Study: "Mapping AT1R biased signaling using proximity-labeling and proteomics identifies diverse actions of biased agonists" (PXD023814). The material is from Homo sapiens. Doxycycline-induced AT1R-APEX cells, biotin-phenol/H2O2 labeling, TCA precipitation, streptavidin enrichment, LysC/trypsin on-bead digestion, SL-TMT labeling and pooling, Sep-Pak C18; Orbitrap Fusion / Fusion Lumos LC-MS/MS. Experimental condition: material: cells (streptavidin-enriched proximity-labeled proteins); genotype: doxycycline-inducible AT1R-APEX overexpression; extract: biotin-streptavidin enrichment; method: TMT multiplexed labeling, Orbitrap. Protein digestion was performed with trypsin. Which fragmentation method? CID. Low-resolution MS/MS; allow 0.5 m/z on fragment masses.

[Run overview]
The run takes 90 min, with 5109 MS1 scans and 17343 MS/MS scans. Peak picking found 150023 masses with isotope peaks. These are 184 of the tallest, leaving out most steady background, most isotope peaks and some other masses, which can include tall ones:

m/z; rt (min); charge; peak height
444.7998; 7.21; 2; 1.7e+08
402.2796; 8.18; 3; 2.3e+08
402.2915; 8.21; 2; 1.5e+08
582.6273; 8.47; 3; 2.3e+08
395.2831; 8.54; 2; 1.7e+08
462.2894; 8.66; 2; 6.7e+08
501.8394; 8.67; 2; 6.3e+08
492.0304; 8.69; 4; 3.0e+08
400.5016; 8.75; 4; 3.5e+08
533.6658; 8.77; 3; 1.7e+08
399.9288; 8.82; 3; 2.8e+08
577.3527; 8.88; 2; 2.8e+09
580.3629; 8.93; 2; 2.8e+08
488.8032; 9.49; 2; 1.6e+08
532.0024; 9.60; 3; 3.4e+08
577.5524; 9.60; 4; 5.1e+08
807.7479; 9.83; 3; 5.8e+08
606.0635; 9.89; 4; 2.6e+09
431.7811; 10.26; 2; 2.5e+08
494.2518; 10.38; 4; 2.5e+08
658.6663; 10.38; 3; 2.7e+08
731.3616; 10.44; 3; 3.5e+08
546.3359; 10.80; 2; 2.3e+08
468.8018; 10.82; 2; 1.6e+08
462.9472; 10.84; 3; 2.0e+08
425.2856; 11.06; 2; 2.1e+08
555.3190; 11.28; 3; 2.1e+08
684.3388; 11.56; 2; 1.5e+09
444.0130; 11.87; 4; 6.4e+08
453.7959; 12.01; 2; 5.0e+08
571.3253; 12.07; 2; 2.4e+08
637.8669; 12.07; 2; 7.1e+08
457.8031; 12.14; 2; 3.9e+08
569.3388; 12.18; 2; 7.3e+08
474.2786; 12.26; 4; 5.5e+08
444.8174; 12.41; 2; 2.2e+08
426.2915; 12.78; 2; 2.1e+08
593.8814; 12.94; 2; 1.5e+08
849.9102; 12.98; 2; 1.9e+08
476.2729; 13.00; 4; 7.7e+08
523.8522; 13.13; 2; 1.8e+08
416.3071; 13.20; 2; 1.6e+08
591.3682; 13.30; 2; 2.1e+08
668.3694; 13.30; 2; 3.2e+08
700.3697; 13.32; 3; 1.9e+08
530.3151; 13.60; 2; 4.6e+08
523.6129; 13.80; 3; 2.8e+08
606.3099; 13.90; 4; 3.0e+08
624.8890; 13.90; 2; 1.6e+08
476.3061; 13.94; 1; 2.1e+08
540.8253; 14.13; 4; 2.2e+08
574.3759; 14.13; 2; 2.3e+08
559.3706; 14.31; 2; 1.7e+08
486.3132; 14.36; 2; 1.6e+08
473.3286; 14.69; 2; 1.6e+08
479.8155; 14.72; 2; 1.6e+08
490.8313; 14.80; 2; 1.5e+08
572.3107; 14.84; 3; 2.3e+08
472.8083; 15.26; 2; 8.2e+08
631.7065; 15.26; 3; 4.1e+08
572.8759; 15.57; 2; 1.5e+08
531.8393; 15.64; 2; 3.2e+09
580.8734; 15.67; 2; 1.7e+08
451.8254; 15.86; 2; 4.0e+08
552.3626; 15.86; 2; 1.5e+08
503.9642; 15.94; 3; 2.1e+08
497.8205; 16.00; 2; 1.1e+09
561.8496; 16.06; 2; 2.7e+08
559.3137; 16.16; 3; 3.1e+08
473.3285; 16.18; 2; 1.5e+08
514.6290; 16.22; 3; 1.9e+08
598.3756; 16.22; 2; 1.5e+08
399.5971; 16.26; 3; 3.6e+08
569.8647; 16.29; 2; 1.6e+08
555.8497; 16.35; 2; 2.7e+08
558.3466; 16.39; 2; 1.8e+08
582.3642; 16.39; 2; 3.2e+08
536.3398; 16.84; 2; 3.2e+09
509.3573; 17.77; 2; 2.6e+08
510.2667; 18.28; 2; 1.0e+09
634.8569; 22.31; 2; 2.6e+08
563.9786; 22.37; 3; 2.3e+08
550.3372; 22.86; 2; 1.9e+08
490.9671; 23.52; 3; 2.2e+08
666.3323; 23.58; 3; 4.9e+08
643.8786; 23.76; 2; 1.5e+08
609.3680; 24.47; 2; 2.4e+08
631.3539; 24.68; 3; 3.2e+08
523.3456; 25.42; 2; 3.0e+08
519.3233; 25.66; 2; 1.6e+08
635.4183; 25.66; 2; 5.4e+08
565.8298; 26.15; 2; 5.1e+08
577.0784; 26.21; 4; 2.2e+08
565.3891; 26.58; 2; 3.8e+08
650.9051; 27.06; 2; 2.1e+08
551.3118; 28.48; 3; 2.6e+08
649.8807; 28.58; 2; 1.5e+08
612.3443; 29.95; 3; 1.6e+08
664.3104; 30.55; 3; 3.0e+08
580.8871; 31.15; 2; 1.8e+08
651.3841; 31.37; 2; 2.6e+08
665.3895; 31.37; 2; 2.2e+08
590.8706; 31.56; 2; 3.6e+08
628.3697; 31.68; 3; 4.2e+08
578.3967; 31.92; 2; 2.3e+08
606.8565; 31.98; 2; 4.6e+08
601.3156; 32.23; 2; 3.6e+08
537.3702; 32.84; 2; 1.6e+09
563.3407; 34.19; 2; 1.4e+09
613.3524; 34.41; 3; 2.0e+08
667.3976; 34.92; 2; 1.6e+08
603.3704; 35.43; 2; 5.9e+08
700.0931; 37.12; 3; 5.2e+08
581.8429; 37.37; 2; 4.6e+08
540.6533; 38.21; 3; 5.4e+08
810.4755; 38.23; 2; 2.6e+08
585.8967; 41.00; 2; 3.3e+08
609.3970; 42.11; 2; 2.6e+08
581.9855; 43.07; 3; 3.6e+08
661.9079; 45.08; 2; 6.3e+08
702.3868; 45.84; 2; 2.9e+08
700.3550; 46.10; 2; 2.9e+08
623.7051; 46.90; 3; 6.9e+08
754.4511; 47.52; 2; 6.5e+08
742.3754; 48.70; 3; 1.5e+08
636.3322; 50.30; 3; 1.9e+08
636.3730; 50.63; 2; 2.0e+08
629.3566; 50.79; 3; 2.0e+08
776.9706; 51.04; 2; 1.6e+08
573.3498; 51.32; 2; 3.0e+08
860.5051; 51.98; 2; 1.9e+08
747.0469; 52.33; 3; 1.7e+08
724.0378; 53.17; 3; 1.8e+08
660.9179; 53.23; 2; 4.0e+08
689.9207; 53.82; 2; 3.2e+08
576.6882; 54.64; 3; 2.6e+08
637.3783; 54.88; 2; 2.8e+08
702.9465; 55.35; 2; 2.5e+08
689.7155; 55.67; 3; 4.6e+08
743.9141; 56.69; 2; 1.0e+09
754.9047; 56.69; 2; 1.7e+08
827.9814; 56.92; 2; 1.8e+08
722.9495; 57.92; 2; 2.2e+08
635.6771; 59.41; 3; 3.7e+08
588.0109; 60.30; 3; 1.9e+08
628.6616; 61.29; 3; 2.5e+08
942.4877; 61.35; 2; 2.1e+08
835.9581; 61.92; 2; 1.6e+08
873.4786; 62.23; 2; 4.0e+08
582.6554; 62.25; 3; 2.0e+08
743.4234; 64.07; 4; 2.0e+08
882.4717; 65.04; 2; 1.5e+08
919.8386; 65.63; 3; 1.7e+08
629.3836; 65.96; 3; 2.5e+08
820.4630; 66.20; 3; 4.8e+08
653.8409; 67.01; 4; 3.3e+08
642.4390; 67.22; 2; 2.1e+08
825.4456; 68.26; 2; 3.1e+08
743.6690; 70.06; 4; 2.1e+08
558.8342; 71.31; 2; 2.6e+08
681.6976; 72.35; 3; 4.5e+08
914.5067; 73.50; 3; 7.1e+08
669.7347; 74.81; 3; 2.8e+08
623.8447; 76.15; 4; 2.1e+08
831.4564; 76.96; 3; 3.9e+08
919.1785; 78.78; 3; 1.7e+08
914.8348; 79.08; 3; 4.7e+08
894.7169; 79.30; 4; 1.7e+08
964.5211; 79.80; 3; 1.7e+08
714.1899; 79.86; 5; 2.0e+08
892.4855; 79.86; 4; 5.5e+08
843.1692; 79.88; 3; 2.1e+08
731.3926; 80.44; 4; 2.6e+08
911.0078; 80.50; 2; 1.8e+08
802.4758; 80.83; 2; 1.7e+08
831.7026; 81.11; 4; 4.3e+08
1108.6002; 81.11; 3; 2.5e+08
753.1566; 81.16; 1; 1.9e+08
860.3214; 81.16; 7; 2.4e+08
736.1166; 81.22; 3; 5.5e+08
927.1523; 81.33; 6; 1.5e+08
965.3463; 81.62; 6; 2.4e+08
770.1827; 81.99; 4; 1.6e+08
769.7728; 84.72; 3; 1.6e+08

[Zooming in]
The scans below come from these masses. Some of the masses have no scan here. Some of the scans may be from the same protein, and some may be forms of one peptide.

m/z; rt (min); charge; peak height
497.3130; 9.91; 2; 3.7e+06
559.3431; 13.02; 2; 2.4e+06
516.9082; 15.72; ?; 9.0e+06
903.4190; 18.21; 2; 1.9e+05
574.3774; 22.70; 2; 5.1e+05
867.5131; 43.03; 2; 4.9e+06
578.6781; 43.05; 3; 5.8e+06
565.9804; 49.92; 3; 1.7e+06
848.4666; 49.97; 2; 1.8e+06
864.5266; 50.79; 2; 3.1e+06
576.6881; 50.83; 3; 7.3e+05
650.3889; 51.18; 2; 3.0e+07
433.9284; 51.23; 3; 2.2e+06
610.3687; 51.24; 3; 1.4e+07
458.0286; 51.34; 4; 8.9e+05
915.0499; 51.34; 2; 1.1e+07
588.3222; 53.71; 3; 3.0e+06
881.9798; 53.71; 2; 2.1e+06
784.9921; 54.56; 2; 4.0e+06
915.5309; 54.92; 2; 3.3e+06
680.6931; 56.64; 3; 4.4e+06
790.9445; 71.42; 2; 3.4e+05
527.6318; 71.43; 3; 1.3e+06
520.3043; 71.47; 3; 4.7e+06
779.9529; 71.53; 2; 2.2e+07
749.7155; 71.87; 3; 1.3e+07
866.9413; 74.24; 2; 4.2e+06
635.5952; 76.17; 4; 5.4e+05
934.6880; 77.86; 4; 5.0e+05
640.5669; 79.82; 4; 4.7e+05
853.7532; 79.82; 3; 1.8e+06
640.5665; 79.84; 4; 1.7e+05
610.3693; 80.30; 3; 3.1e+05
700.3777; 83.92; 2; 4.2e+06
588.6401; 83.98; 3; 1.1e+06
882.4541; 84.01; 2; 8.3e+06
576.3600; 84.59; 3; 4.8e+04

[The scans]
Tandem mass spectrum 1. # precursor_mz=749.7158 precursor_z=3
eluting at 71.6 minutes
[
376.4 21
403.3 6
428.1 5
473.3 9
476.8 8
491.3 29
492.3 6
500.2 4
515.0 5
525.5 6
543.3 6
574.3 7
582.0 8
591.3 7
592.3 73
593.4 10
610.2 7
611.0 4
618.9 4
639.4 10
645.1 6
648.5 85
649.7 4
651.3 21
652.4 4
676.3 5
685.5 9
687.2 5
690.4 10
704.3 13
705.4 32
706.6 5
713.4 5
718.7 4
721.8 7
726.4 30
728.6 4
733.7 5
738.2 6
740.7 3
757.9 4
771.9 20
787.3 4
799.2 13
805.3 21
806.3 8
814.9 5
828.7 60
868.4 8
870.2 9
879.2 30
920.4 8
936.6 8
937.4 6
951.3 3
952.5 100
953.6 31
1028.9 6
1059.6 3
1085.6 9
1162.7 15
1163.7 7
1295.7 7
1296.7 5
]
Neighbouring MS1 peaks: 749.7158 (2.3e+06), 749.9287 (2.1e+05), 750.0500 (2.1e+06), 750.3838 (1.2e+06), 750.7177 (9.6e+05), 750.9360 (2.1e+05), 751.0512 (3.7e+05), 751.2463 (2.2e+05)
Labelled peaks: {"y1+": 376.4, "y2+": 491.3, "y3+": 592.3, "y4+": 705.4, "y5+": 868.4, "y7+": 1085.6, "y7++": 543.3, "y9+": 1295.7, "y9++": 648.5, "y10++": 721.8, "y12++": 799.2, "b3+": 651.3, "b5+": 805.3, "b6+": 952.5, "b8+": 1162.7, "b8++": 582.0, "b10++": 690.4, "b11++": 771.9, "b12++": 828.7, "b13++": 879.2, "b14++": 936.6, "y2-H2O+": 473.3, "y3-H2O+": 574.3, "y9-H2O++": 639.4, "b5-H2O+": 787.3, "b13-H2O++": 870.2, "y2+ isotope": 492.3, "y3+ isotope": 593.4, "b3+ isotope": 652.4, "y4+ isotope": 706.6, "b5+ isotope": 806.3, "b6+ isotope": 953.6, "b8+ isotope": 1163.7, "y9+ isotope": 1296.7}
Matches: {"[+229.1629]-FC[+57.0215]NPGFPIGC[+57.0215]YITDK[+229.1629]": 0.99}
From: Transmembrane 9 superfamily member 2 (TM9SF2, Q99805)

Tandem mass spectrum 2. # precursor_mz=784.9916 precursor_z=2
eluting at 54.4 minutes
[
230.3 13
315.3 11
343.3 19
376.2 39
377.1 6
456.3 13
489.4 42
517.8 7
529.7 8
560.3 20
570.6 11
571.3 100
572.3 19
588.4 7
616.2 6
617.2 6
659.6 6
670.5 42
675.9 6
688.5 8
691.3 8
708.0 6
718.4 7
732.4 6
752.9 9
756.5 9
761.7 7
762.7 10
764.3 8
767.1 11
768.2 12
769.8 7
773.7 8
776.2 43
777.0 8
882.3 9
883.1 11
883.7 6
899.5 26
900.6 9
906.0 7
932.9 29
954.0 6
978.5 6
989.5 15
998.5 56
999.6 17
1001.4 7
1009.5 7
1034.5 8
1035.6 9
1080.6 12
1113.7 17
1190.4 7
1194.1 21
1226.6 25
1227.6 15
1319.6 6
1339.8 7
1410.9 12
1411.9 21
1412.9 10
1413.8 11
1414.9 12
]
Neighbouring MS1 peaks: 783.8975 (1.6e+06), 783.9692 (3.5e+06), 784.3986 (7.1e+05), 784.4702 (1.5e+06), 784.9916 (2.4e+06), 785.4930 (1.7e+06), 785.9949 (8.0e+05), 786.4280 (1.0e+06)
Labelled peaks: {"y1+": 376.2, "y2+": 489.4, "y3+": 560.3, "y4+": 688.5, "y6+": 899.5, "y7+": 998.5, "y8+": 1113.7, "y9+": 1226.6, "b1+": 343.3, "b2+": 456.3, "b3+": 571.3, "b4+": 670.5, "b7+": 1009.5, "b8+": 1080.6, "a1+": 315.3, "prec-H2O++": 776.2, "y1+ isotope": 377.1, "b3+ isotope": 572.3, "y6+ isotope": 900.6, "y7+ isotope": 999.6, "y9+ isotope": 1227.6}
Matches: {"[+229.1629]-ILDVNPQALK[+229.1629]": 0.99}
From: Protein PALS2 (PALS2, Q9NZW5)

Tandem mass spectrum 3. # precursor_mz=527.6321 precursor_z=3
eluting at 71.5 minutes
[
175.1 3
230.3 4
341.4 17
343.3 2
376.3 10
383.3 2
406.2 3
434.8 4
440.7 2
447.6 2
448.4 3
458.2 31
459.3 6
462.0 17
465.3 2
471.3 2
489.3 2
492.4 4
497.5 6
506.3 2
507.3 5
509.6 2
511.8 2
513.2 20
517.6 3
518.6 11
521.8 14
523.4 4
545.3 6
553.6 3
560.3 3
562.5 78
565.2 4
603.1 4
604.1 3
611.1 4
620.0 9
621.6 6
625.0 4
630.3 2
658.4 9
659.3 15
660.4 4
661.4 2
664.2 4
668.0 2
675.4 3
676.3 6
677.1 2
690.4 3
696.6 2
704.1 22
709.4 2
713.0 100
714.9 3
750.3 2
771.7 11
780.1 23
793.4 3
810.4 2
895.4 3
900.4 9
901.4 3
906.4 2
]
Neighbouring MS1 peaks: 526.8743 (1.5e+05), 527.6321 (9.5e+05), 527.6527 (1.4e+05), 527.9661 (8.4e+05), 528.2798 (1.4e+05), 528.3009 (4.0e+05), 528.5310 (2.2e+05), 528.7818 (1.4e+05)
Labelled peaks: {"y1+": 175.1, "y5+": 560.3, "y6+": 659.3, "y7+": 810.4, "y9++": 518.6, "y10++": 562.5, "y11++": 620.0, "b1+": 343.3, "b2+": 458.2, "b3+": 545.3, "b4+": 658.4, "b10++": 675.4, "b11++": 704.1, "b6++ or y8++": 462.0, "prec-H2O+++": 521.8, "b2+ isotope": 459.3, "y6+ isotope": 660.4}
Matches: {"[+229.1629]-IDSILEVVQTGR + a sodium ion in place of a proton (+21.982 Da) (site open)": 0.90}
From: Protein PALS2 (PALS2, Q9NZW5)

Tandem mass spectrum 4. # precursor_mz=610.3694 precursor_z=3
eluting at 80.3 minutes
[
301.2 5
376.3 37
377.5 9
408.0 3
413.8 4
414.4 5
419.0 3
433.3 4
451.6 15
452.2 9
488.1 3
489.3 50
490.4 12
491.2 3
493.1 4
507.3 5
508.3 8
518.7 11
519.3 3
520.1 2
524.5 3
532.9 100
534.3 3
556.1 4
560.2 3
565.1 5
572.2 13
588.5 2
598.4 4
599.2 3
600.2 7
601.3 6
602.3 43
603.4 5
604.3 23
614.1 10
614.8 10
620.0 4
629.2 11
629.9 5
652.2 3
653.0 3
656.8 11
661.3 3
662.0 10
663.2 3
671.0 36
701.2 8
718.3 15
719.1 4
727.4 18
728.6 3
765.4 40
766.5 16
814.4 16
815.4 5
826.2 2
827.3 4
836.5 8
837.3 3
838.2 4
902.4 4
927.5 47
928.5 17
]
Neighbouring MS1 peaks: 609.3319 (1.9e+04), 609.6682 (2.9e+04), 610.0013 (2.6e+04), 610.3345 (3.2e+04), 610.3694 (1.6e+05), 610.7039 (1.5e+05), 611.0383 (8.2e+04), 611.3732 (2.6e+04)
Labelled peaks: {"y1+": 376.3, "y2+": 489.3, "y3+": 602.3, "y4+": 765.4, "y5+": 902.4, "y6++": 508.3, "y8++": 629.2, "b3+": 572.2, "b4+": 701.2, "b5+": 814.4, "b6+": 927.5, "b7++": 532.9, "b8++": 614.1, "b9++": 671.0, "b10++": 727.4, "b9-H2O++": 662.0, "b10-H2O++": 718.3, "y5++ or y9-H2O+++": 452.2, "prec-H2O+++": 604.3, "y1+ isotope": 377.5, "y2+ isotope": 490.4, "y3+ isotope": 603.4, "y4+ isotope": 766.5, "b5+ isotope": 815.4, "b6+ isotope": 928.5}
Matches: {"[+229.1629]-LNDELLHYILK[+229.1629]": 0.99}
From: Probable E3 ubiquitin-protein ligase HECTD4 (HECTD4, Q9Y4D8)

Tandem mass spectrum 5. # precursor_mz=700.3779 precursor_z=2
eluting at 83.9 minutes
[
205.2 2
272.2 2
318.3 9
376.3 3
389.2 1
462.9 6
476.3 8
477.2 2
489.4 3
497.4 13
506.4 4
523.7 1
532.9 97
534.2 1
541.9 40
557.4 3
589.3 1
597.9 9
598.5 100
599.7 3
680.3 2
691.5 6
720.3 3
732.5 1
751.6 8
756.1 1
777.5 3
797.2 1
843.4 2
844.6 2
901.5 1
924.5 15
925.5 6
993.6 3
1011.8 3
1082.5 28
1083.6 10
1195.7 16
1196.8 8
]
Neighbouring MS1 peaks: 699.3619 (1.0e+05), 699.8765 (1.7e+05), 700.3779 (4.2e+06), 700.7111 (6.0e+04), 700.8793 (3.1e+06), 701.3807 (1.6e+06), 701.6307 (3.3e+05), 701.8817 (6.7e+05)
Labelled peaks: {"y1+": 205.2, "y2+": 318.3, "y3+": 389.2, "y4+": 476.3, "y7+": 843.4, "b3+": 557.4, "b4+": 720.3, "b5+": 777.5, "b6+": 924.5, "b7+": 1011.8, "b8+": 1082.5, "b9+": 1195.7, "b7-H2O+": 993.6, "prec-H2O++": 691.5, "y4+ isotope": 477.2, "b6+ isotope": 925.5, "b8+ isotope": 1083.6, "b9+ isotope": 1196.8}
Matches: {"[+229.1629]-IDVYGFSALW": 0.99}
From: Peflin (PEF1, Q9UBV8)

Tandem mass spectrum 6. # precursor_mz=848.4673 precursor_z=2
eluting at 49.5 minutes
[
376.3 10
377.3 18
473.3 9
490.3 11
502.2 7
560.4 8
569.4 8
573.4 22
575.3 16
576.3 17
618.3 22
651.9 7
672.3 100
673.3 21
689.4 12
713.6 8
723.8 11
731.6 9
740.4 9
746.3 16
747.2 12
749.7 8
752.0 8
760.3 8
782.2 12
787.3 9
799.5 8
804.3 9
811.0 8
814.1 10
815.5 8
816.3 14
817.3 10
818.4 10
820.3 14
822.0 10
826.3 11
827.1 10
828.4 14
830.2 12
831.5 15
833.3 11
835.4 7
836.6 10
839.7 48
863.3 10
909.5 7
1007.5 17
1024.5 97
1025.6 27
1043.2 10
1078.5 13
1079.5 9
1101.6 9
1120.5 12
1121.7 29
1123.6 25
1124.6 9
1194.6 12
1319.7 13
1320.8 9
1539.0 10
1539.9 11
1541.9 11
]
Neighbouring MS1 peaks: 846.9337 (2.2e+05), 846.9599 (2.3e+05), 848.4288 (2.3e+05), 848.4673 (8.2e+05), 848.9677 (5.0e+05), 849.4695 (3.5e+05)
Labelled peaks: {"y5+": 573.4, "y6+": 672.3, "y7+": 787.3, "y9+": 1007.5, "y10+": 1078.5, "y12+": 1319.7, "b1+": 377.3, "b2+": 490.3, "b3+": 618.3, "b4+": 689.4, "b5+": 746.3, "b6+": 909.5, "b7+": 1024.5, "b8+": 1123.6, "prec-H2O++": 839.7, "y6+ isotope": 673.3, "b7+ isotope": 1025.6, "y10+ isotope": 1079.5, "b8+ isotope": 1124.6, "y12+ isotope": 1320.8}
Matches: {"[+229.1629]-FLQAGYDVPTISR": 0.99}
From: Caskin-2 (CASKIN2, Q8WXE0)

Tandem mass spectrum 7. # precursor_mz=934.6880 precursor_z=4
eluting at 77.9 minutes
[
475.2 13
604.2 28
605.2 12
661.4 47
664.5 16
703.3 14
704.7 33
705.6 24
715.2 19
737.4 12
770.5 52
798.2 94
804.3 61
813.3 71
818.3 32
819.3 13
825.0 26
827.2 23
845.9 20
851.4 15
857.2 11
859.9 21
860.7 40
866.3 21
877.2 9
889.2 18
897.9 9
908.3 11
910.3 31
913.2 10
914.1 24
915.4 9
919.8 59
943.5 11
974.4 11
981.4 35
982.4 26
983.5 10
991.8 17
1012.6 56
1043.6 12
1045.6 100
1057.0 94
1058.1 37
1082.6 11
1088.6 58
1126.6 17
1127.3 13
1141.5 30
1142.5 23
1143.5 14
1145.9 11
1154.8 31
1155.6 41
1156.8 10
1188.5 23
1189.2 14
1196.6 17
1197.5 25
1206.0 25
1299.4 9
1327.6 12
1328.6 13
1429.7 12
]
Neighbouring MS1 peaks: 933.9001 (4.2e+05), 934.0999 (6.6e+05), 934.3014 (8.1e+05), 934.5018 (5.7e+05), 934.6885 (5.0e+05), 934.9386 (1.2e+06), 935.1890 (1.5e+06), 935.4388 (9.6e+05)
Labelled peaks: {"y4+": 475.2, "y5+": 604.2, "y6+": 703.3, "y7+": 818.3, "y8+": 981.4, "y9+": 1141.5, "y10+": 1327.6, "b11++": 827.2, "b14+++": 661.4, "b15++": 1057.0, "b15+++": 704.7, "b17++": 1154.8, "y5+ isotope": 605.2, "y7+ isotope": 819.3, "y8+ isotope": 982.4, "y9+ isotope": 1142.5}
Matches: {"[+229.1629]-SMLLNYQHHWIVDNMPVTWC[+57.0215]YDVEDGQR": 0.99}
From: Transmembrane 9 superfamily member 2 (TM9SF2, Q99805)

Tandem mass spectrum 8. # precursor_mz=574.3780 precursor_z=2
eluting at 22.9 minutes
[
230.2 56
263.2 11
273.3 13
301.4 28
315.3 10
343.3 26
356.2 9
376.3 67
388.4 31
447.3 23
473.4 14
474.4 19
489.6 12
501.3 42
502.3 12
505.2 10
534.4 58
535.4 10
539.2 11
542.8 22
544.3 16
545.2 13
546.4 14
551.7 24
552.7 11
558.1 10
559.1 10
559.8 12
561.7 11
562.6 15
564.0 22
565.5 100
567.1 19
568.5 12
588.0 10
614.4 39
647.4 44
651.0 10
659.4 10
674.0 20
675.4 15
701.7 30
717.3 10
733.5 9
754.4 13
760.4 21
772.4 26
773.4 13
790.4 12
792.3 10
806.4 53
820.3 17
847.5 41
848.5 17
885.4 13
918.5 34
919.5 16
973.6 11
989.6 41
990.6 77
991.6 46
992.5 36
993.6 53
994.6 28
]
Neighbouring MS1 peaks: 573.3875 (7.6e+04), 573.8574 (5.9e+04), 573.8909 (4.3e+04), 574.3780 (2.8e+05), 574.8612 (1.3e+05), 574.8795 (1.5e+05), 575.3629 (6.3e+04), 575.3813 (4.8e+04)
Labelled peaks: {"y1+": 376.3, "y2+": 447.3, "y3+": 534.4, "y4+": 647.4, "y5+": 760.4, "y6+": 847.5, "b1+": 301.4, "b2+": 388.4, "b3+": 501.3, "b4+": 614.4, "b6+": 772.4, "b6-H2O+": 754.4, "a1+": 273.3, "a3+": 473.4, "prec-H2O++": 565.5, "b3+ isotope": 502.3, "y3+ isotope": 535.4, "b6+ isotope": 773.4, "y6+ isotope": 848.5}
Matches: {"[+229.1629]-ASLLSAK[+229.1629]": 0.85, "none of these": 0.15}
From: SAM and SH3 domain-containing protein 1 (SASH1, O94885)

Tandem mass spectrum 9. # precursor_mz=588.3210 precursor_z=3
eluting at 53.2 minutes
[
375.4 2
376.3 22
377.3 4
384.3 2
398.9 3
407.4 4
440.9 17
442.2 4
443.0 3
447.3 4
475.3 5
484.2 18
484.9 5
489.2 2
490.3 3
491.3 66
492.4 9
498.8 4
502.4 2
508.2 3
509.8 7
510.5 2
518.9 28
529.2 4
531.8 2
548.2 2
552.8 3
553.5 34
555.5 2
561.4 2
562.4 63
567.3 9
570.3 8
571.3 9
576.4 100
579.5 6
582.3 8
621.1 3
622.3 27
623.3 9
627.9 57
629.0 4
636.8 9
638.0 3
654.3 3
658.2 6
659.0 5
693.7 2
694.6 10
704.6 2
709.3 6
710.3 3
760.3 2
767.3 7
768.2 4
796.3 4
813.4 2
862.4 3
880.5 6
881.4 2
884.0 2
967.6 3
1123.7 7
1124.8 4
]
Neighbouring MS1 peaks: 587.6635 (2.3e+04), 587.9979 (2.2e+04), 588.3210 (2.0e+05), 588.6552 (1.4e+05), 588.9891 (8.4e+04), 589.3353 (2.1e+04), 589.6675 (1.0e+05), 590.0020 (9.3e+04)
Labelled peaks: {"y1+": 376.3, "y2+": 491.3, "y3+": 622.3, "y4+": 709.3, "y5+": 796.3, "y6++": 442.2, "y7++": 498.8, "b3+": 654.3, "b4+": 767.3, "b5+": 880.5, "b5++": 440.9, "b6+": 967.6, "b6++": 484.2, "b8++": 571.3, "b9++": 636.8, "b10++": 694.6, "b7-H2O++": 518.9, "b8-H2O++": 562.4, "b9-H2O++": 627.9, "y1+ isotope": 377.3, "y2+ isotope": 492.4, "y3+ isotope": 623.3, "b4+ isotope": 768.2, "b5+ isotope": 881.4}
Matches: {"[+229.1629]-NYFLLSSSMDK[+229.1629]": 0.99}
From: WD repeat-containing protein 44 (WDR44, Q5JSH3)

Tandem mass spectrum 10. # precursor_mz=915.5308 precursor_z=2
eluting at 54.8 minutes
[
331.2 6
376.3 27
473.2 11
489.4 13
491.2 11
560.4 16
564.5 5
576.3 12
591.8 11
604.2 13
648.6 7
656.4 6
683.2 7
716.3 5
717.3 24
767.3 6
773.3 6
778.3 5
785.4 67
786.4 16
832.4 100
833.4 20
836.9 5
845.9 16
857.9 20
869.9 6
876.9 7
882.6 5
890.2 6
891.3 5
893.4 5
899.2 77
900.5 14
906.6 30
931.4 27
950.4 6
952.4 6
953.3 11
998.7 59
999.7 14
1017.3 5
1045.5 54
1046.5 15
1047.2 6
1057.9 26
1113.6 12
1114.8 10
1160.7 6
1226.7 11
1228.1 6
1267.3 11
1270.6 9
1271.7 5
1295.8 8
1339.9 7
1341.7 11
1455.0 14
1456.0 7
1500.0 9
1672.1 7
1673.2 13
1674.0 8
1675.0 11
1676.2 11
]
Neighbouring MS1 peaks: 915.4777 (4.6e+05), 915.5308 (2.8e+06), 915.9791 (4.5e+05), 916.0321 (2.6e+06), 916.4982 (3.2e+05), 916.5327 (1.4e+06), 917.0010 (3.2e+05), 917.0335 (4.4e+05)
Compared with scan 2, this peptide measures about 261.08 Da heavier. Recurring here: that scan's y1+, y2+, y3+, y6+, y7+, y8+ and y9+. Moved by the same mass: that scan's b1+ to 604.2 (b3+ here), b2+ to 717.3 (b4+ here), b3+ to 832.4 (b5+ here), b4+ to 931.4 (b6+ here), b7+ to 1270.6 (b9+ here).
Labelled peaks: {"y1+": 376.3, "y2+": 489.4, "y3+": 560.4, "y5+": 785.4, "y6+": 899.2, "y7+": 998.7, "y8+": 1113.6, "y9+": 1226.7, "y10+": 1339.9, "y11+": 1500.0, "b1+": 331.2, "b2+": 491.2, "b3+": 604.2, "b4+": 717.3, "b5+": 832.4, "b6+": 931.4, "b7+": 1045.5, "b9+": 1270.6, "b10+": 1341.7, "b11+": 1455.0, "y5-H2O+": 767.3, "y6-NH3+": 882.6, "b2-H2O+": 473.2, "a3+": 576.3, "prec-H2O++": 906.6, "y5+ isotope": 786.4, "b5+ isotope": 833.4, "y7+ isotope": 999.7, "b7+ isotope": 1046.5, "y8+ isotope": 1114.8, "b9+ isotope": 1271.7, "b11+ isotope": 1456.0}
Matches: {"[+229.1629]-TC[+57.0215]ILDVNPQALK[+229.1629]": 0.99}
From: Protein PALS2 (PALS2, Q9NZW5)

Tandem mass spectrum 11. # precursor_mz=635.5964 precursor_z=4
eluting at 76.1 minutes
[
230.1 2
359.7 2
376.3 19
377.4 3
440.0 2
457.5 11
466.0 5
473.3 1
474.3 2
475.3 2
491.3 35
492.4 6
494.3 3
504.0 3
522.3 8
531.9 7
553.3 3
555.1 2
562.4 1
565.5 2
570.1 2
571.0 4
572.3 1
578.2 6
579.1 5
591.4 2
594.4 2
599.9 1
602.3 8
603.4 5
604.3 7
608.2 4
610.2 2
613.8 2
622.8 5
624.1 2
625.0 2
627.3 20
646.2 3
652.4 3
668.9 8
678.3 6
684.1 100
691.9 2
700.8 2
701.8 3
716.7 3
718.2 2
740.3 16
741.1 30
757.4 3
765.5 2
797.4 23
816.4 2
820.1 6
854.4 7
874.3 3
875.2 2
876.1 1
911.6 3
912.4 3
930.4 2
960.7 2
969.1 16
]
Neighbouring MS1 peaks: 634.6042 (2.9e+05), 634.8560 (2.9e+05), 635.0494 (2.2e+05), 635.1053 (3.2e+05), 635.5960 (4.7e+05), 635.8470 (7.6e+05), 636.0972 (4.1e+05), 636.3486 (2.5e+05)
Labelled peaks: {"y1+": 376.3, "y2+": 491.3, "y3+": 604.3, "b3+": 578.2, "b8++": 627.3, "b9++": 684.1, "b10++": 740.3, "b11++": 797.4, "b13++": 911.6, "y5-NH3+": 816.4, "y6-NH3+": 930.4, "y1+ isotope": 377.4, "y2+ isotope": 492.4}
Matches: {"[+229.1629]-AYNHYFDLIIINDNLDK[+229.1629]": 0.99}
From: Protein PALS2 (PALS2, Q9NZW5)

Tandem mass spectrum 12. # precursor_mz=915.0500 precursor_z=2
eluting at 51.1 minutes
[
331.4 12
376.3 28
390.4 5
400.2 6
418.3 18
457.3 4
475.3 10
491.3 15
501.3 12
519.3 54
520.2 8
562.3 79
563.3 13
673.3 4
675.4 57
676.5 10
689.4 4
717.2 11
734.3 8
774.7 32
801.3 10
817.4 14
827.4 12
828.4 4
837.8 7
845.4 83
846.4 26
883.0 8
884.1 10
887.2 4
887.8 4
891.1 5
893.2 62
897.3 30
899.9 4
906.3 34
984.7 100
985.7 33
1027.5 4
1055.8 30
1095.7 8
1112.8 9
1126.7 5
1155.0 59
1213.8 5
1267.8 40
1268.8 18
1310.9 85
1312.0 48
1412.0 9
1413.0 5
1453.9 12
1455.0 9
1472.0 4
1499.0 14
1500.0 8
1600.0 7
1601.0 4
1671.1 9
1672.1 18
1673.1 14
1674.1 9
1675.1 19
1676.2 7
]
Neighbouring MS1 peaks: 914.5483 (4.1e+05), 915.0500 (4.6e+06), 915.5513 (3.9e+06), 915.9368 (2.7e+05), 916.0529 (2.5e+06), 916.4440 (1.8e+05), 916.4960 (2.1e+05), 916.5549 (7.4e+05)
Labelled peaks: {"y1+": 376.3, "y2+": 562.3, "y3+": 675.4, "y4+": 774.7, "y5+": 887.8, "y6+": 984.7, "y7+": 1112.8, "y8+": 1213.8, "y9+": 1310.9, "y10+": 1412.0, "y11+": 1499.0, "b1+": 331.4, "b2+": 418.3, "b3+": 519.3, "b5+": 717.2, "b6+": 845.4, "b8+": 1055.8, "b10+": 1267.8, "b11+": 1453.9, "y7-NH3+": 1095.7, "b2-H2O+": 400.2, "b3-H2O+": 501.3, "b6-H2O+": 827.4, "a2+": 390.4, "a3+": 491.3, "a5+": 689.4, "a6+": 817.4, "a8+": 1027.5, "a9+": 1126.7, "prec-H2O++": 906.3, "b3+ isotope": 520.2, "y2+ isotope": 563.3, "y3+ isotope": 676.5, "b6+ isotope": 846.4, "y6+ isotope": 985.7, "b10+ isotope": 1268.8, "y9+ isotope": 1312.0, "y10+ isotope": 1413.0, "b11+ isotope": 1455.0, "y11+ isotope": 1500.0}
Matches: {"[+229.1629]-TSTPTQPIVIWK[+229.1629]": 0.99}
From: Lipolysis-stimulated lipoprotein receptor (LSR, Q86X29)

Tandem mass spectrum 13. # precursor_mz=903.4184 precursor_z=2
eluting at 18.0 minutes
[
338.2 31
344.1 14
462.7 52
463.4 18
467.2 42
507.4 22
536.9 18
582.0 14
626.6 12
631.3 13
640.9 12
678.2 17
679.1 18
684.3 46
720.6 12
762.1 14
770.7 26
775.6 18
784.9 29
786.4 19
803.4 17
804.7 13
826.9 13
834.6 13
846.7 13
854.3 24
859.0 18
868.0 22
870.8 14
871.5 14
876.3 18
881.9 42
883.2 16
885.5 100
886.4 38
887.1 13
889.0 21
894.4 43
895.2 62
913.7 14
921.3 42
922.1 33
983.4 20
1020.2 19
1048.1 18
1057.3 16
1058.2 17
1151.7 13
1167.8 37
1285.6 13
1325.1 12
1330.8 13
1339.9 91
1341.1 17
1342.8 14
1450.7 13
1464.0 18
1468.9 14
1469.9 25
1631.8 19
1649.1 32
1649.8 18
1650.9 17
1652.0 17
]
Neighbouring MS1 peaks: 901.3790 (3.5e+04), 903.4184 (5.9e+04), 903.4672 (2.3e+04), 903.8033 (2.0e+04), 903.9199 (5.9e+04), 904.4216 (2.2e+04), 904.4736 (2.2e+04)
Labelled peaks: {"y2+": 338.2, "y3+": 467.2, "y6+": 786.4, "y7+": 885.5, "y9+": 1057.3, "b1+": 344.1, "b2+": 507.4, "b6+": 921.3, "b8+": 1167.8, "b10+": 1339.9, "b12+": 1631.8, "y8-NH3+": 983.4, "b11-H2O+": 1450.7, "prec-H2O++": 894.4, "y7+ isotope": 886.4}
Matches: {"[+229.1629]-NYQNGDVFGDEYR": 0.99}
From: Uncharacterized protein C1orf21 (C1orf21, Q9H246)

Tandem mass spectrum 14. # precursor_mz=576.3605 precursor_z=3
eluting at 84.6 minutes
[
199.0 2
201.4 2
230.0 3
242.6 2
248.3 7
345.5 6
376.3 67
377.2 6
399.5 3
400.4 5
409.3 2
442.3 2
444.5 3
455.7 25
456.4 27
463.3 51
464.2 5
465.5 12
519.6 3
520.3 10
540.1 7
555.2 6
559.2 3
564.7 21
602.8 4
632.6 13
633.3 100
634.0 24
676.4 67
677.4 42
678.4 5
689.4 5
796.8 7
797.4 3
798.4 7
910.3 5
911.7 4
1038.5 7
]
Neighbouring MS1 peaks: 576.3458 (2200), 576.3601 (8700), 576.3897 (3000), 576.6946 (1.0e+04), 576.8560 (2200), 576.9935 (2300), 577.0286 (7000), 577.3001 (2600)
Labelled peaks: {"y1+": 376.3, "y2+": 463.3, "y4+": 689.4, "y5++": 409.3, "y6++": 465.5, "b5+": 797.4, "b6++": 455.7, "b7+": 1038.5, "b9++": 633.3, "b10++": 676.4, "y3-NH3+": 559.2, "y5-H2O++": 400.4, "y1+ isotope": 377.2, "y2+ isotope": 464.2}
Matches: {"[+229.1629]-IPEDILQLLSK[+229.1629]": 0.98}
From: Spindle and kinetochore-associated protein 3 (SKA3, Q8IX90)

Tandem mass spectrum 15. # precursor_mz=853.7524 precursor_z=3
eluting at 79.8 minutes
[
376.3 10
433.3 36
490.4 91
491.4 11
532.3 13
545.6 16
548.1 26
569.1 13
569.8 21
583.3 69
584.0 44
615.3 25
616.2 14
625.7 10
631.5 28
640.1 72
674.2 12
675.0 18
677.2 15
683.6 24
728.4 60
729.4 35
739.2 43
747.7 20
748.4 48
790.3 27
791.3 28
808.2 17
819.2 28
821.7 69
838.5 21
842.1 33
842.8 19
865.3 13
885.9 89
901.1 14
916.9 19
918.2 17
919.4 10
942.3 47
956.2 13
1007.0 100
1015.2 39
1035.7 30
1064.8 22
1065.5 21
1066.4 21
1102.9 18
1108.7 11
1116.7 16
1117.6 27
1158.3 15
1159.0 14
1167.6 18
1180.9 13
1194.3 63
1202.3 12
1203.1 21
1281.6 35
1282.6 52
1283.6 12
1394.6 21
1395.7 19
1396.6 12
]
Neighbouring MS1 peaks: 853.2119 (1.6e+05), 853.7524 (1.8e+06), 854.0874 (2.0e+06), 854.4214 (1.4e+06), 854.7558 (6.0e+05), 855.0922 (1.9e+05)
Labelled peaks: {"y5+": 548.1, "y6+": 677.2, "y7+": 790.3, "y8+": 918.2, "y10+": 1194.3, "y11+": 1281.6, "y12+": 1394.6, "y13++": 791.3, "b4+": 615.3, "b5+": 728.4, "b6+": 865.3, "b6++": 433.3, "b7++": 490.4, "b8++": 583.3, "b9++": 640.1, "b10++": 683.6, "b11++": 747.7, "b12++": 821.7, "b13++": 885.9, "b14++": 942.3, "b15++": 1007.0, "b17++": 1116.7, "b5+ isotope": 729.4, "y8+ isotope": 919.4, "y12+ isotope": 1395.7}
Matches: {"[+229.1629]-DAQAIHNWLSEFQLEGYTAH": 0.99}
From: Caskin-2 (CASKIN2, Q8WXE0)

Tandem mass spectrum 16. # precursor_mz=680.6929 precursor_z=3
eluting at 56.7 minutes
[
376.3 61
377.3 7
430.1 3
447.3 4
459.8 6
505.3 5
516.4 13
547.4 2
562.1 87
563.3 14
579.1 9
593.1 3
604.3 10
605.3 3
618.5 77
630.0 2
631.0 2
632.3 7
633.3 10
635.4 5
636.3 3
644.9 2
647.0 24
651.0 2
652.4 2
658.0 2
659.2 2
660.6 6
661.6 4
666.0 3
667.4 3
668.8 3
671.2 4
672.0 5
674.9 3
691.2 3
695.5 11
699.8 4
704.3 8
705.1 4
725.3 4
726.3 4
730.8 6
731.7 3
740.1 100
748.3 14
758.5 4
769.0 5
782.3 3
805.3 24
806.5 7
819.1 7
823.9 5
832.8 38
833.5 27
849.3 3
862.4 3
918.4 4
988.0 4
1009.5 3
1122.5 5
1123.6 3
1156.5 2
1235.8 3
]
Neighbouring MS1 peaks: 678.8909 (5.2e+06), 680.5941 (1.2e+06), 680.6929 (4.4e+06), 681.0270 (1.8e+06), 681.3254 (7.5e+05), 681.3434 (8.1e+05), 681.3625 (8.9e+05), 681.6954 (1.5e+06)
Labelled peaks: {"y1+": 376.3, "y3+": 633.3, "y4+": 748.3, "y5+": 805.3, "y6+": 918.4, "y7++": 516.4, "b3+": 604.3, "b4+": 691.2, "b6+": 849.3, "b7+": 1009.5, "b8+": 1122.5, "b9++": 618.5, "b10++": 647.0, "b11++": 704.3, "b12++": 740.1, "b13++": 832.8, "b11-H2O++": 695.5, "y2+ or b8++": 562.1, "y1+ isotope": 377.3, "b3+ isotope": 605.3, "b8+ isotope": 1123.6}
Matches: {"[+229.1629]-C[+57.0215]TLSSAC[+57.0215]LIGDAWK[+229.1629]": 0.99}
From: tRNA (34-2'-O)-methyltransferase regulator WDR6 (WDR6, Q9NNW5)

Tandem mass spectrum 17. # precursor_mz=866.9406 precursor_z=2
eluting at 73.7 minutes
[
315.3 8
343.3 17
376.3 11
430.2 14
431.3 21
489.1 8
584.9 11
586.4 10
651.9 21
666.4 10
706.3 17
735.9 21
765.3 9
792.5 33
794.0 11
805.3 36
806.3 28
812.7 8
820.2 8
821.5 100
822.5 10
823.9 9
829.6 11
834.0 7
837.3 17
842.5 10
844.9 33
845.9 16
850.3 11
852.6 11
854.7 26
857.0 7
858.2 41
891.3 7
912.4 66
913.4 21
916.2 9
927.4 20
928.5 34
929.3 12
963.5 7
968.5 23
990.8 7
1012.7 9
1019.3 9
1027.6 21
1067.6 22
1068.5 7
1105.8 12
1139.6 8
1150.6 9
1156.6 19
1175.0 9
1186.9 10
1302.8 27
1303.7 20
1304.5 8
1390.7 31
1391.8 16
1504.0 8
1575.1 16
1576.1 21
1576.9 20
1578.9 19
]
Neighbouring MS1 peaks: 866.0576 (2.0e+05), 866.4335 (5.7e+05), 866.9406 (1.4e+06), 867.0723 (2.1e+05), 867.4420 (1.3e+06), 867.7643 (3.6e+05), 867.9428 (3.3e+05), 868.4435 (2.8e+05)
Labelled peaks: {"y6+": 666.4, "y7+": 765.3, "y8+": 912.4, "y9+": 1027.6, "y10+": 1156.6, "y12+": 1390.7, "b1+": 343.3, "b2+": 430.2, "b4+": 706.3, "b5+": 821.5, "b6+": 968.5, "b7+": 1067.6, "y10-NH3+": 1139.6, "b8-H2O+": 1150.6, "prec-H2O++": 858.2, "b5+ isotope": 822.5, "y8+ isotope": 913.4, "b7+ isotope": 1068.5, "y12+ isotope": 1391.8}
Matches: {"[+229.1629]-LSFEDFVTMTASR": 0.99}
From: Peflin (PEF1, Q9UBV8)

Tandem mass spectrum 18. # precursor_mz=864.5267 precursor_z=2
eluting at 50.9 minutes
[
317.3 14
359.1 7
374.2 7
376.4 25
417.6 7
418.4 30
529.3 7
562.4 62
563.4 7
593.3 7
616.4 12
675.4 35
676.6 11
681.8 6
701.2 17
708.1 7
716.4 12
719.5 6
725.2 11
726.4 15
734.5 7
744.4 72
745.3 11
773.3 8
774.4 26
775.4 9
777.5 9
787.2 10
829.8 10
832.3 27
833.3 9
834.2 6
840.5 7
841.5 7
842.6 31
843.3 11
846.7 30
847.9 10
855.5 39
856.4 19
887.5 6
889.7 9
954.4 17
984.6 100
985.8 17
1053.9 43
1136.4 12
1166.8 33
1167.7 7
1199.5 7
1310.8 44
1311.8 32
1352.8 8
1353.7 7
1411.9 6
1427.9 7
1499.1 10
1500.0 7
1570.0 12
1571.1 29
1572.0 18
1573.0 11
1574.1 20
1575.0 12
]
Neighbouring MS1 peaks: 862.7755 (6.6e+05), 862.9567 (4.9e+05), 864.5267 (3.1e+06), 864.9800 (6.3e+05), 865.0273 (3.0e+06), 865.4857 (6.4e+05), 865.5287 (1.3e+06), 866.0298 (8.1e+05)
Compared with scan 12, the neutral mass is about 101.05 Da lighter. The peaks in common include that scan's y1+, y2+, y3+, y4+, y5+, y6+, y9+ and y10+. Moved by the same mass: that scan's b2+ to 317.3 (b1+ here), b3+ to 418.4 (b2+ here), b5+ to 616.4 (b4+ here), b6+ to 744.4 (b5+ here), b8+ to 954.4 (b7+ here).
Labelled peaks: {"y1+": 376.4, "y2+": 562.4, "y3+": 675.4, "y4+": 774.4, "y5+": 887.5, "y6+": 984.6, "y9+": 1310.8, "y10+": 1411.9, "b1+": 317.3, "b2+": 418.4, "b4+": 616.4, "b5+": 744.4, "b7+": 954.4, "b8+": 1053.9, "b9+": 1166.8, "b10+": 1352.8, "b5-H2O+": 726.4, "a5+": 716.4, "prec-H2O++": 855.5, "y2+ isotope": 563.4, "b5+ isotope": 745.3, "y4+ isotope": 775.4, "y6+ isotope": 985.8, "b9+ isotope": 1167.7, "y9+ isotope": 1311.8, "b10+ isotope": 1353.7}
Matches: {"[+229.1629]-STPTQPIVIWK[+229.1629]": 0.99}
From: Lipolysis-stimulated lipoprotein receptor (LSR, Q86X29)

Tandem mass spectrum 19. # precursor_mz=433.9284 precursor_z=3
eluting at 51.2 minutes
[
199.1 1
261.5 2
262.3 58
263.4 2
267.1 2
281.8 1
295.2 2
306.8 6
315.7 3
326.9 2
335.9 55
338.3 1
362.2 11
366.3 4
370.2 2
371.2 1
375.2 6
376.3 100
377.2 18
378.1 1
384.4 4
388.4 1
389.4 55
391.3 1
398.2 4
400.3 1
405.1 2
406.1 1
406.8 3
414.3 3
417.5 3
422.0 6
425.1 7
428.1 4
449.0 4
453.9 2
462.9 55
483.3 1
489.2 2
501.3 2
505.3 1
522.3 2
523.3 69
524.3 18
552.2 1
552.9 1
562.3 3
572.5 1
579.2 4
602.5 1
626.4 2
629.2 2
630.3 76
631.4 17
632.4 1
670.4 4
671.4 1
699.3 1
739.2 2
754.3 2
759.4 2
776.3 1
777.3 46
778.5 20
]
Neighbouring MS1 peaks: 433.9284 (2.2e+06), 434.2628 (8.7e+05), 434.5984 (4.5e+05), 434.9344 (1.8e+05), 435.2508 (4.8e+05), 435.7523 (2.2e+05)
Labelled peaks: {"y1+": 376.3, "y2+": 523.3, "y2++": 262.3, "y3+": 670.4, "y3++": 335.9, "b2+": 414.3, "b3+": 501.3, "b4+": 630.3, "b4++": 315.7, "b5+": 777.3, "b5++": 389.4, "b6++": 462.9, "b4-H2O++": 306.8, "y1+ isotope": 377.2, "y2+ isotope": 524.3, "b4+ isotope": 631.4, "y3+ isotope": 671.4, "b5+ isotope": 778.5}
Matches: {"[+229.1629]-ALSEFFK[+229.1629]": 0.90}
From: Isoform 8 of Filamin-B (FLNB, O75369-8)

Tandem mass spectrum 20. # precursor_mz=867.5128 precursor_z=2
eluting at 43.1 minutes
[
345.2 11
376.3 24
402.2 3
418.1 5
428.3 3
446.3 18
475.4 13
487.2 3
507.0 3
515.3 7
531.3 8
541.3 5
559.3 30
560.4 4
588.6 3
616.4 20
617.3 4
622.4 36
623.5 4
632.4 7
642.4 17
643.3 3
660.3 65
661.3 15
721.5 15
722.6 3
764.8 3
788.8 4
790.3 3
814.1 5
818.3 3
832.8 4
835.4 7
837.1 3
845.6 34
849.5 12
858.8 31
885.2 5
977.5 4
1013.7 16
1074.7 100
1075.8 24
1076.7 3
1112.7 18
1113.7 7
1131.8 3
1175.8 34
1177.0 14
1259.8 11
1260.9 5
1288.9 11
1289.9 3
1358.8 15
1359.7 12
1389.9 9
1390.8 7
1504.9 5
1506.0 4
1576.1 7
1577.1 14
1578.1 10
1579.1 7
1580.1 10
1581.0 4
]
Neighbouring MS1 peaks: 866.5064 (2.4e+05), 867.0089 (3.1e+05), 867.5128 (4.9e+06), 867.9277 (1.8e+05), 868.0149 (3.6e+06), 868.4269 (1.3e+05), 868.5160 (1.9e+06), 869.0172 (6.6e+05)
Labelled peaks: {"y1+": 376.3, "y2+": 475.4, "y3+": 622.4, "y4+": 721.5, "y5+": 849.5, "y6+": 977.5, "y7+": 1074.7, "y8+": 1175.8, "y8++": 588.6, "y9+": 1288.9, "y10+": 1389.9, "b1+": 345.2, "b2+": 446.3, "b3+": 559.3, "b4+": 660.3, "b7+": 1013.7, "b8+": 1112.7, "b9+": 1259.8, "b10+": 1358.8, "b2-H2O+": 428.3, "b3-H2O+": 541.3, "b4-H2O+": 642.4, "a3+": 531.3, "a4+": 632.4, "prec-H2O++": 858.8, "b3+ isotope": 560.4, "y3+ isotope": 623.5, "b4-H2O+ isotope": 643.3, "b4+ isotope": 661.3, "y4+ isotope": 722.6, "y7+ isotope": 1075.8, "b8+ isotope": 1113.7, "b9+ isotope": 1260.9, "y9+ isotope": 1289.9, "b10+ isotope": 1359.7, "y10+ isotope": 1390.8}
Matches: {"[+229.1629]-DTITPQQVFVK[+229.1629]": 0.99}
From: Protein PALS2 (PALS2, Q9NZW5)

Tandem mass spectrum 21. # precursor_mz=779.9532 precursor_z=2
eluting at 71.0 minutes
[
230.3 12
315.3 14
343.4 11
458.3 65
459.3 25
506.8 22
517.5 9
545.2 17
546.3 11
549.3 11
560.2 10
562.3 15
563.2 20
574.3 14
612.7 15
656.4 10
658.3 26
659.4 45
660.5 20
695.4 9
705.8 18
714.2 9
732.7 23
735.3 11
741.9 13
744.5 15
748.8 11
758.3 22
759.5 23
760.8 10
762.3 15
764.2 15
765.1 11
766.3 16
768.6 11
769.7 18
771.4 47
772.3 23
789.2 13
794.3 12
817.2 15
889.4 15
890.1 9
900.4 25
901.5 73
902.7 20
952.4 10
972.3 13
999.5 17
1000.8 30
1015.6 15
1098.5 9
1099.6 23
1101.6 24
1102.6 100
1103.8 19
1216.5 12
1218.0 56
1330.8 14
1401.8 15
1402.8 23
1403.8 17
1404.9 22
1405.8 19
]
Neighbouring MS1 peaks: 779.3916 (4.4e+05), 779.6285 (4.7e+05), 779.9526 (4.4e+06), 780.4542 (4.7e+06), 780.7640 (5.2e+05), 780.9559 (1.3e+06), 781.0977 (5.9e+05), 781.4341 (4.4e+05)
Against scan 3, the neutral mass is about 21.98 Da lighter. Shared peaks include scan 3's b2+, b3+, b4+, y5+ and y6+.
Labelled peaks: {"y5+": 560.2, "y6+": 659.4, "y8+": 901.5, "y10+": 1101.6, "y11+": 1216.5, "b2+": 458.3, "b3+": 545.2, "b4+": 658.3, "b6+": 900.4, "b7+": 999.5, "b8+": 1098.5, "b2+ isotope": 459.3, "y6+ isotope": 660.5, "y8+ isotope": 902.7}
Matches: {"[+229.1629]-IDSILEVVQTGR": 0.99}
From: Protein PALS2 (PALS2, Q9NZW5)

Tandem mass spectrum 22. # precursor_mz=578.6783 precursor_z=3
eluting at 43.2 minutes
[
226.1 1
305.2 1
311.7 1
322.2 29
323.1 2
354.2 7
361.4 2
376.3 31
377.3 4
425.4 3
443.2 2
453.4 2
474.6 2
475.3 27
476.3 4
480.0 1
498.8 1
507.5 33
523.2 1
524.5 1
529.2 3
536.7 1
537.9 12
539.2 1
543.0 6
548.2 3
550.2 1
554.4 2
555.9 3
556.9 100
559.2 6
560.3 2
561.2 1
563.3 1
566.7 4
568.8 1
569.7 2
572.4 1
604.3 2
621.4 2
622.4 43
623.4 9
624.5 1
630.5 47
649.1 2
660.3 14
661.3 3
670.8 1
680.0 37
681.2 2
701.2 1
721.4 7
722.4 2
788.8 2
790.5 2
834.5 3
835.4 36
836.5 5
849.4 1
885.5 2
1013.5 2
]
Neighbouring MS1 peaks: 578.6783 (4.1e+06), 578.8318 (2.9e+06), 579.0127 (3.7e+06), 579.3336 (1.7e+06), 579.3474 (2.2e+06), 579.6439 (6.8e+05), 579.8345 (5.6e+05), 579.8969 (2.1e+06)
The same neutral mass as scan 20, at another charge and at about the same time. Shared peaks include that scan's b3+, b4+, y1+, y2+, y3+ and y4+.
Labelled peaks: {"y1+": 376.3, "y2+": 475.3, "y3+": 622.4, "y4+": 721.4, "y5++": 425.4, "y7++": 537.9, "b3+": 559.2, "b4+": 660.3, "b6+": 885.5, "b6++": 443.2, "b7++": 507.5, "b8++": 556.9, "b9++": 630.5, "b10++": 680.0, "y1+ isotope": 377.3, "y2+ isotope": 476.3, "b3+ isotope": 560.3, "y3+ isotope": 623.4, "b4+ isotope": 661.3, "y4+ isotope": 722.4}
Matches: {"[+229.1629]-DTITPQQVFVK[+229.1629]": 0.99}
From: Protein PALS2 (PALS2, Q9NZW5)

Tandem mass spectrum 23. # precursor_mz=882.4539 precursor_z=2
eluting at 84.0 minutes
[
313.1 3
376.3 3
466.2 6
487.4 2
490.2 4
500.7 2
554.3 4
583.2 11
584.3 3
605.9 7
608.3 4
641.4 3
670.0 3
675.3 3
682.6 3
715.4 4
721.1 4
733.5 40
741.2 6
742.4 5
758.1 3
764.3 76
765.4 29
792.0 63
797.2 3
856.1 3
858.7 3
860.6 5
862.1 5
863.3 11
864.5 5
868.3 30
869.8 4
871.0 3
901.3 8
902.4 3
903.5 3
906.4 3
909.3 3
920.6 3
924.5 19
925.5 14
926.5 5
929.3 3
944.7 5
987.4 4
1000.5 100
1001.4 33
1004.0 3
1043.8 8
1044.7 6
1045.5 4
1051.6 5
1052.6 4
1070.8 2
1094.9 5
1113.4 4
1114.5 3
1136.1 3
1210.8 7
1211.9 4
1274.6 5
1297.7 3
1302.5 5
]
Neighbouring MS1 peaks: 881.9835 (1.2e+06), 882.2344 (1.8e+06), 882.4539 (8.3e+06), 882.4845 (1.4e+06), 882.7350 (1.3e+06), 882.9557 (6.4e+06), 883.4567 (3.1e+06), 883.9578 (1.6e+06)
Labelled peaks: {"y4+": 554.3, "y6+": 764.3, "y7+": 863.3, "y10+": 1274.6, "b2+": 490.2, "b4+": 715.4, "b5+": 901.3, "b6+": 1000.5, "b9+": 1297.7, "y6+ isotope": 765.4, "y7+ isotope": 864.5, "b5+ isotope": 902.4, "b6+ isotope": 1001.4}
Matches: {"[+229.1629]-MEPQWVPISWVY": 0.99}
From: Protein PALS2 (PALS2, Q9NZW5)

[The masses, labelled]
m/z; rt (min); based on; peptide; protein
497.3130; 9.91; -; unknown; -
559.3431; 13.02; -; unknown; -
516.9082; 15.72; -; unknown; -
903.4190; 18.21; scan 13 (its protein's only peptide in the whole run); [+229.1629]-NYQNGDVFGDEYR; C1orf21 (rests on one peptide)
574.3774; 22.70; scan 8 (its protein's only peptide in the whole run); [+229.1629]-ASLLSAK[+229.1629]; SASH1 (rests on one peptide)
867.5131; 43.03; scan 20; [+229.1629]-DTITPQQVFVK[+229.1629]; PALS2
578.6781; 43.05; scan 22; [+229.1629]-DTITPQQVFVK[+229.1629]; PALS2
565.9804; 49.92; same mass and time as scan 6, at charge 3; [+229.1629]-FLQAGYDVPTISR; CASKIN2
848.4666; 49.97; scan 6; [+229.1629]-FLQAGYDVPTISR; CASKIN2
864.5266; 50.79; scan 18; [+229.1629]-STPTQPIVIWK[+229.1629]; LSR
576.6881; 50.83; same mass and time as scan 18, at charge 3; [+229.1629]-STPTQPIVIWK[+229.1629]; LSR
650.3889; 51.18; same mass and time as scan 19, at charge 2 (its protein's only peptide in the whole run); [+229.1629]-ALSEFFK[+229.1629]; FLNB (rests on one peptide)
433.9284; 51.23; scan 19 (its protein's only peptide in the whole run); [+229.1629]-ALSEFFK[+229.1629]; FLNB (rests on one peptide)
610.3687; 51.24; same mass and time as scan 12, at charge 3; [+229.1629]-TSTPTQPIVIWK[+229.1629]; LSR
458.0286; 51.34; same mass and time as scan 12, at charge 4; [+229.1629]-TSTPTQPIVIWK[+229.1629]; LSR
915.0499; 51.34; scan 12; [+229.1629]-TSTPTQPIVIWK[+229.1629]; LSR
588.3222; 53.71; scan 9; [+229.1629]-NYFLLSSSMDK[+229.1629]; WDR44
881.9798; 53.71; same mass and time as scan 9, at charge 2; [+229.1629]-NYFLLSSSMDK[+229.1629]; WDR44
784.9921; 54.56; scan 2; [+229.1629]-ILDVNPQALK[+229.1629]; PALS2
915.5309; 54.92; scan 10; [+229.1629]-TC[+57.0215]ILDVNPQALK[+229.1629]; PALS2
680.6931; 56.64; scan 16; [+229.1629]-C[+57.0215]TLSSAC[+57.0215]LIGDAWK[+229.1629]; WDR6
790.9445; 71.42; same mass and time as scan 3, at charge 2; [+229.1629]-IDSILEVVQTGR + a sodium ion in place of a proton (+21.982 Da) (site open); PALS2
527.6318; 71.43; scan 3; [+229.1629]-IDSILEVVQTGR + a sodium ion in place of a proton (+21.982 Da) (site open); PALS2
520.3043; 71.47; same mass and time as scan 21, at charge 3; [+229.1629]-IDSILEVVQTGR; PALS2
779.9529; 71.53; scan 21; [+229.1629]-IDSILEVVQTGR; PALS2
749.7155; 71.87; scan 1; [+229.1629]-FC[+57.0215]NPGFPIGC[+57.0215]YITDK[+229.1629]; TM9SF2
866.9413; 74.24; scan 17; [+229.1629]-LSFEDFVTMTASR; PEF1
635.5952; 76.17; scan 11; [+229.1629]-AYNHYFDLIIINDNLDK[+229.1629]; PALS2
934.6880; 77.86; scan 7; [+229.1629]-SMLLNYQHHWIVDNMPVTWC[+57.0215]YDVEDGQR; TM9SF2
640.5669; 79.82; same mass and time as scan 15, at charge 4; [+229.1629]-DAQAIHNWLSEFQLEGYTAH; CASKIN2
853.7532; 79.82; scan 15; [+229.1629]-DAQAIHNWLSEFQLEGYTAH; CASKIN2
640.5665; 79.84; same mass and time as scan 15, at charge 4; [+229.1629]-DAQAIHNWLSEFQLEGYTAH; CASKIN2
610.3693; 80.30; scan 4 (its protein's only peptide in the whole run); [+229.1629]-LNDELLHYILK[+229.1629]; HECTD4 (rests on one peptide)
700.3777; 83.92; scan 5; [+229.1629]-IDVYGFSALW; PEF1
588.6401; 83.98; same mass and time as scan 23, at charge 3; [+229.1629]-MEPQWVPISWVY; PALS2
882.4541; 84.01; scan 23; [+229.1629]-MEPQWVPISWVY; PALS2
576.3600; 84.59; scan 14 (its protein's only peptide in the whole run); [+229.1629]-IPEDILQLLSK[+229.1629]; SKA3 (rests on one peptide)

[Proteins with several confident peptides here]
- Scans 1 and 7: 2 peptides of Transmembrane 9 superfamily member 2 (TM9SF2, Q99805). These scans cover residues 145-187 of its 663 residues.
- Scans 2, 3, 10, 11, 20, 21, 22 and 23: 6 peptides of Protein PALS2 (PALS2, Q9NZW5). These scans cover residues 211-221, 419-442, 499-515 and 529-540 of its 540 residues.
- Scans 5 and 17: 2 peptides of Peflin (PEF1, Q9UBV8). These scans cover residues 171-180 and 270-282 of its 284 residues.
- Scans 6 and 15: 2 peptides of Caskin-2 (CASKIN2, Q8WXE0). These scans cover residues 490-522 of its 1202 residues.
- Scans 12 and 18: 2 peptides of Lipolysis-stimulated lipoprotein receptor (LSR, Q86X29). These scans cover residues 116-127 of its 649 residues.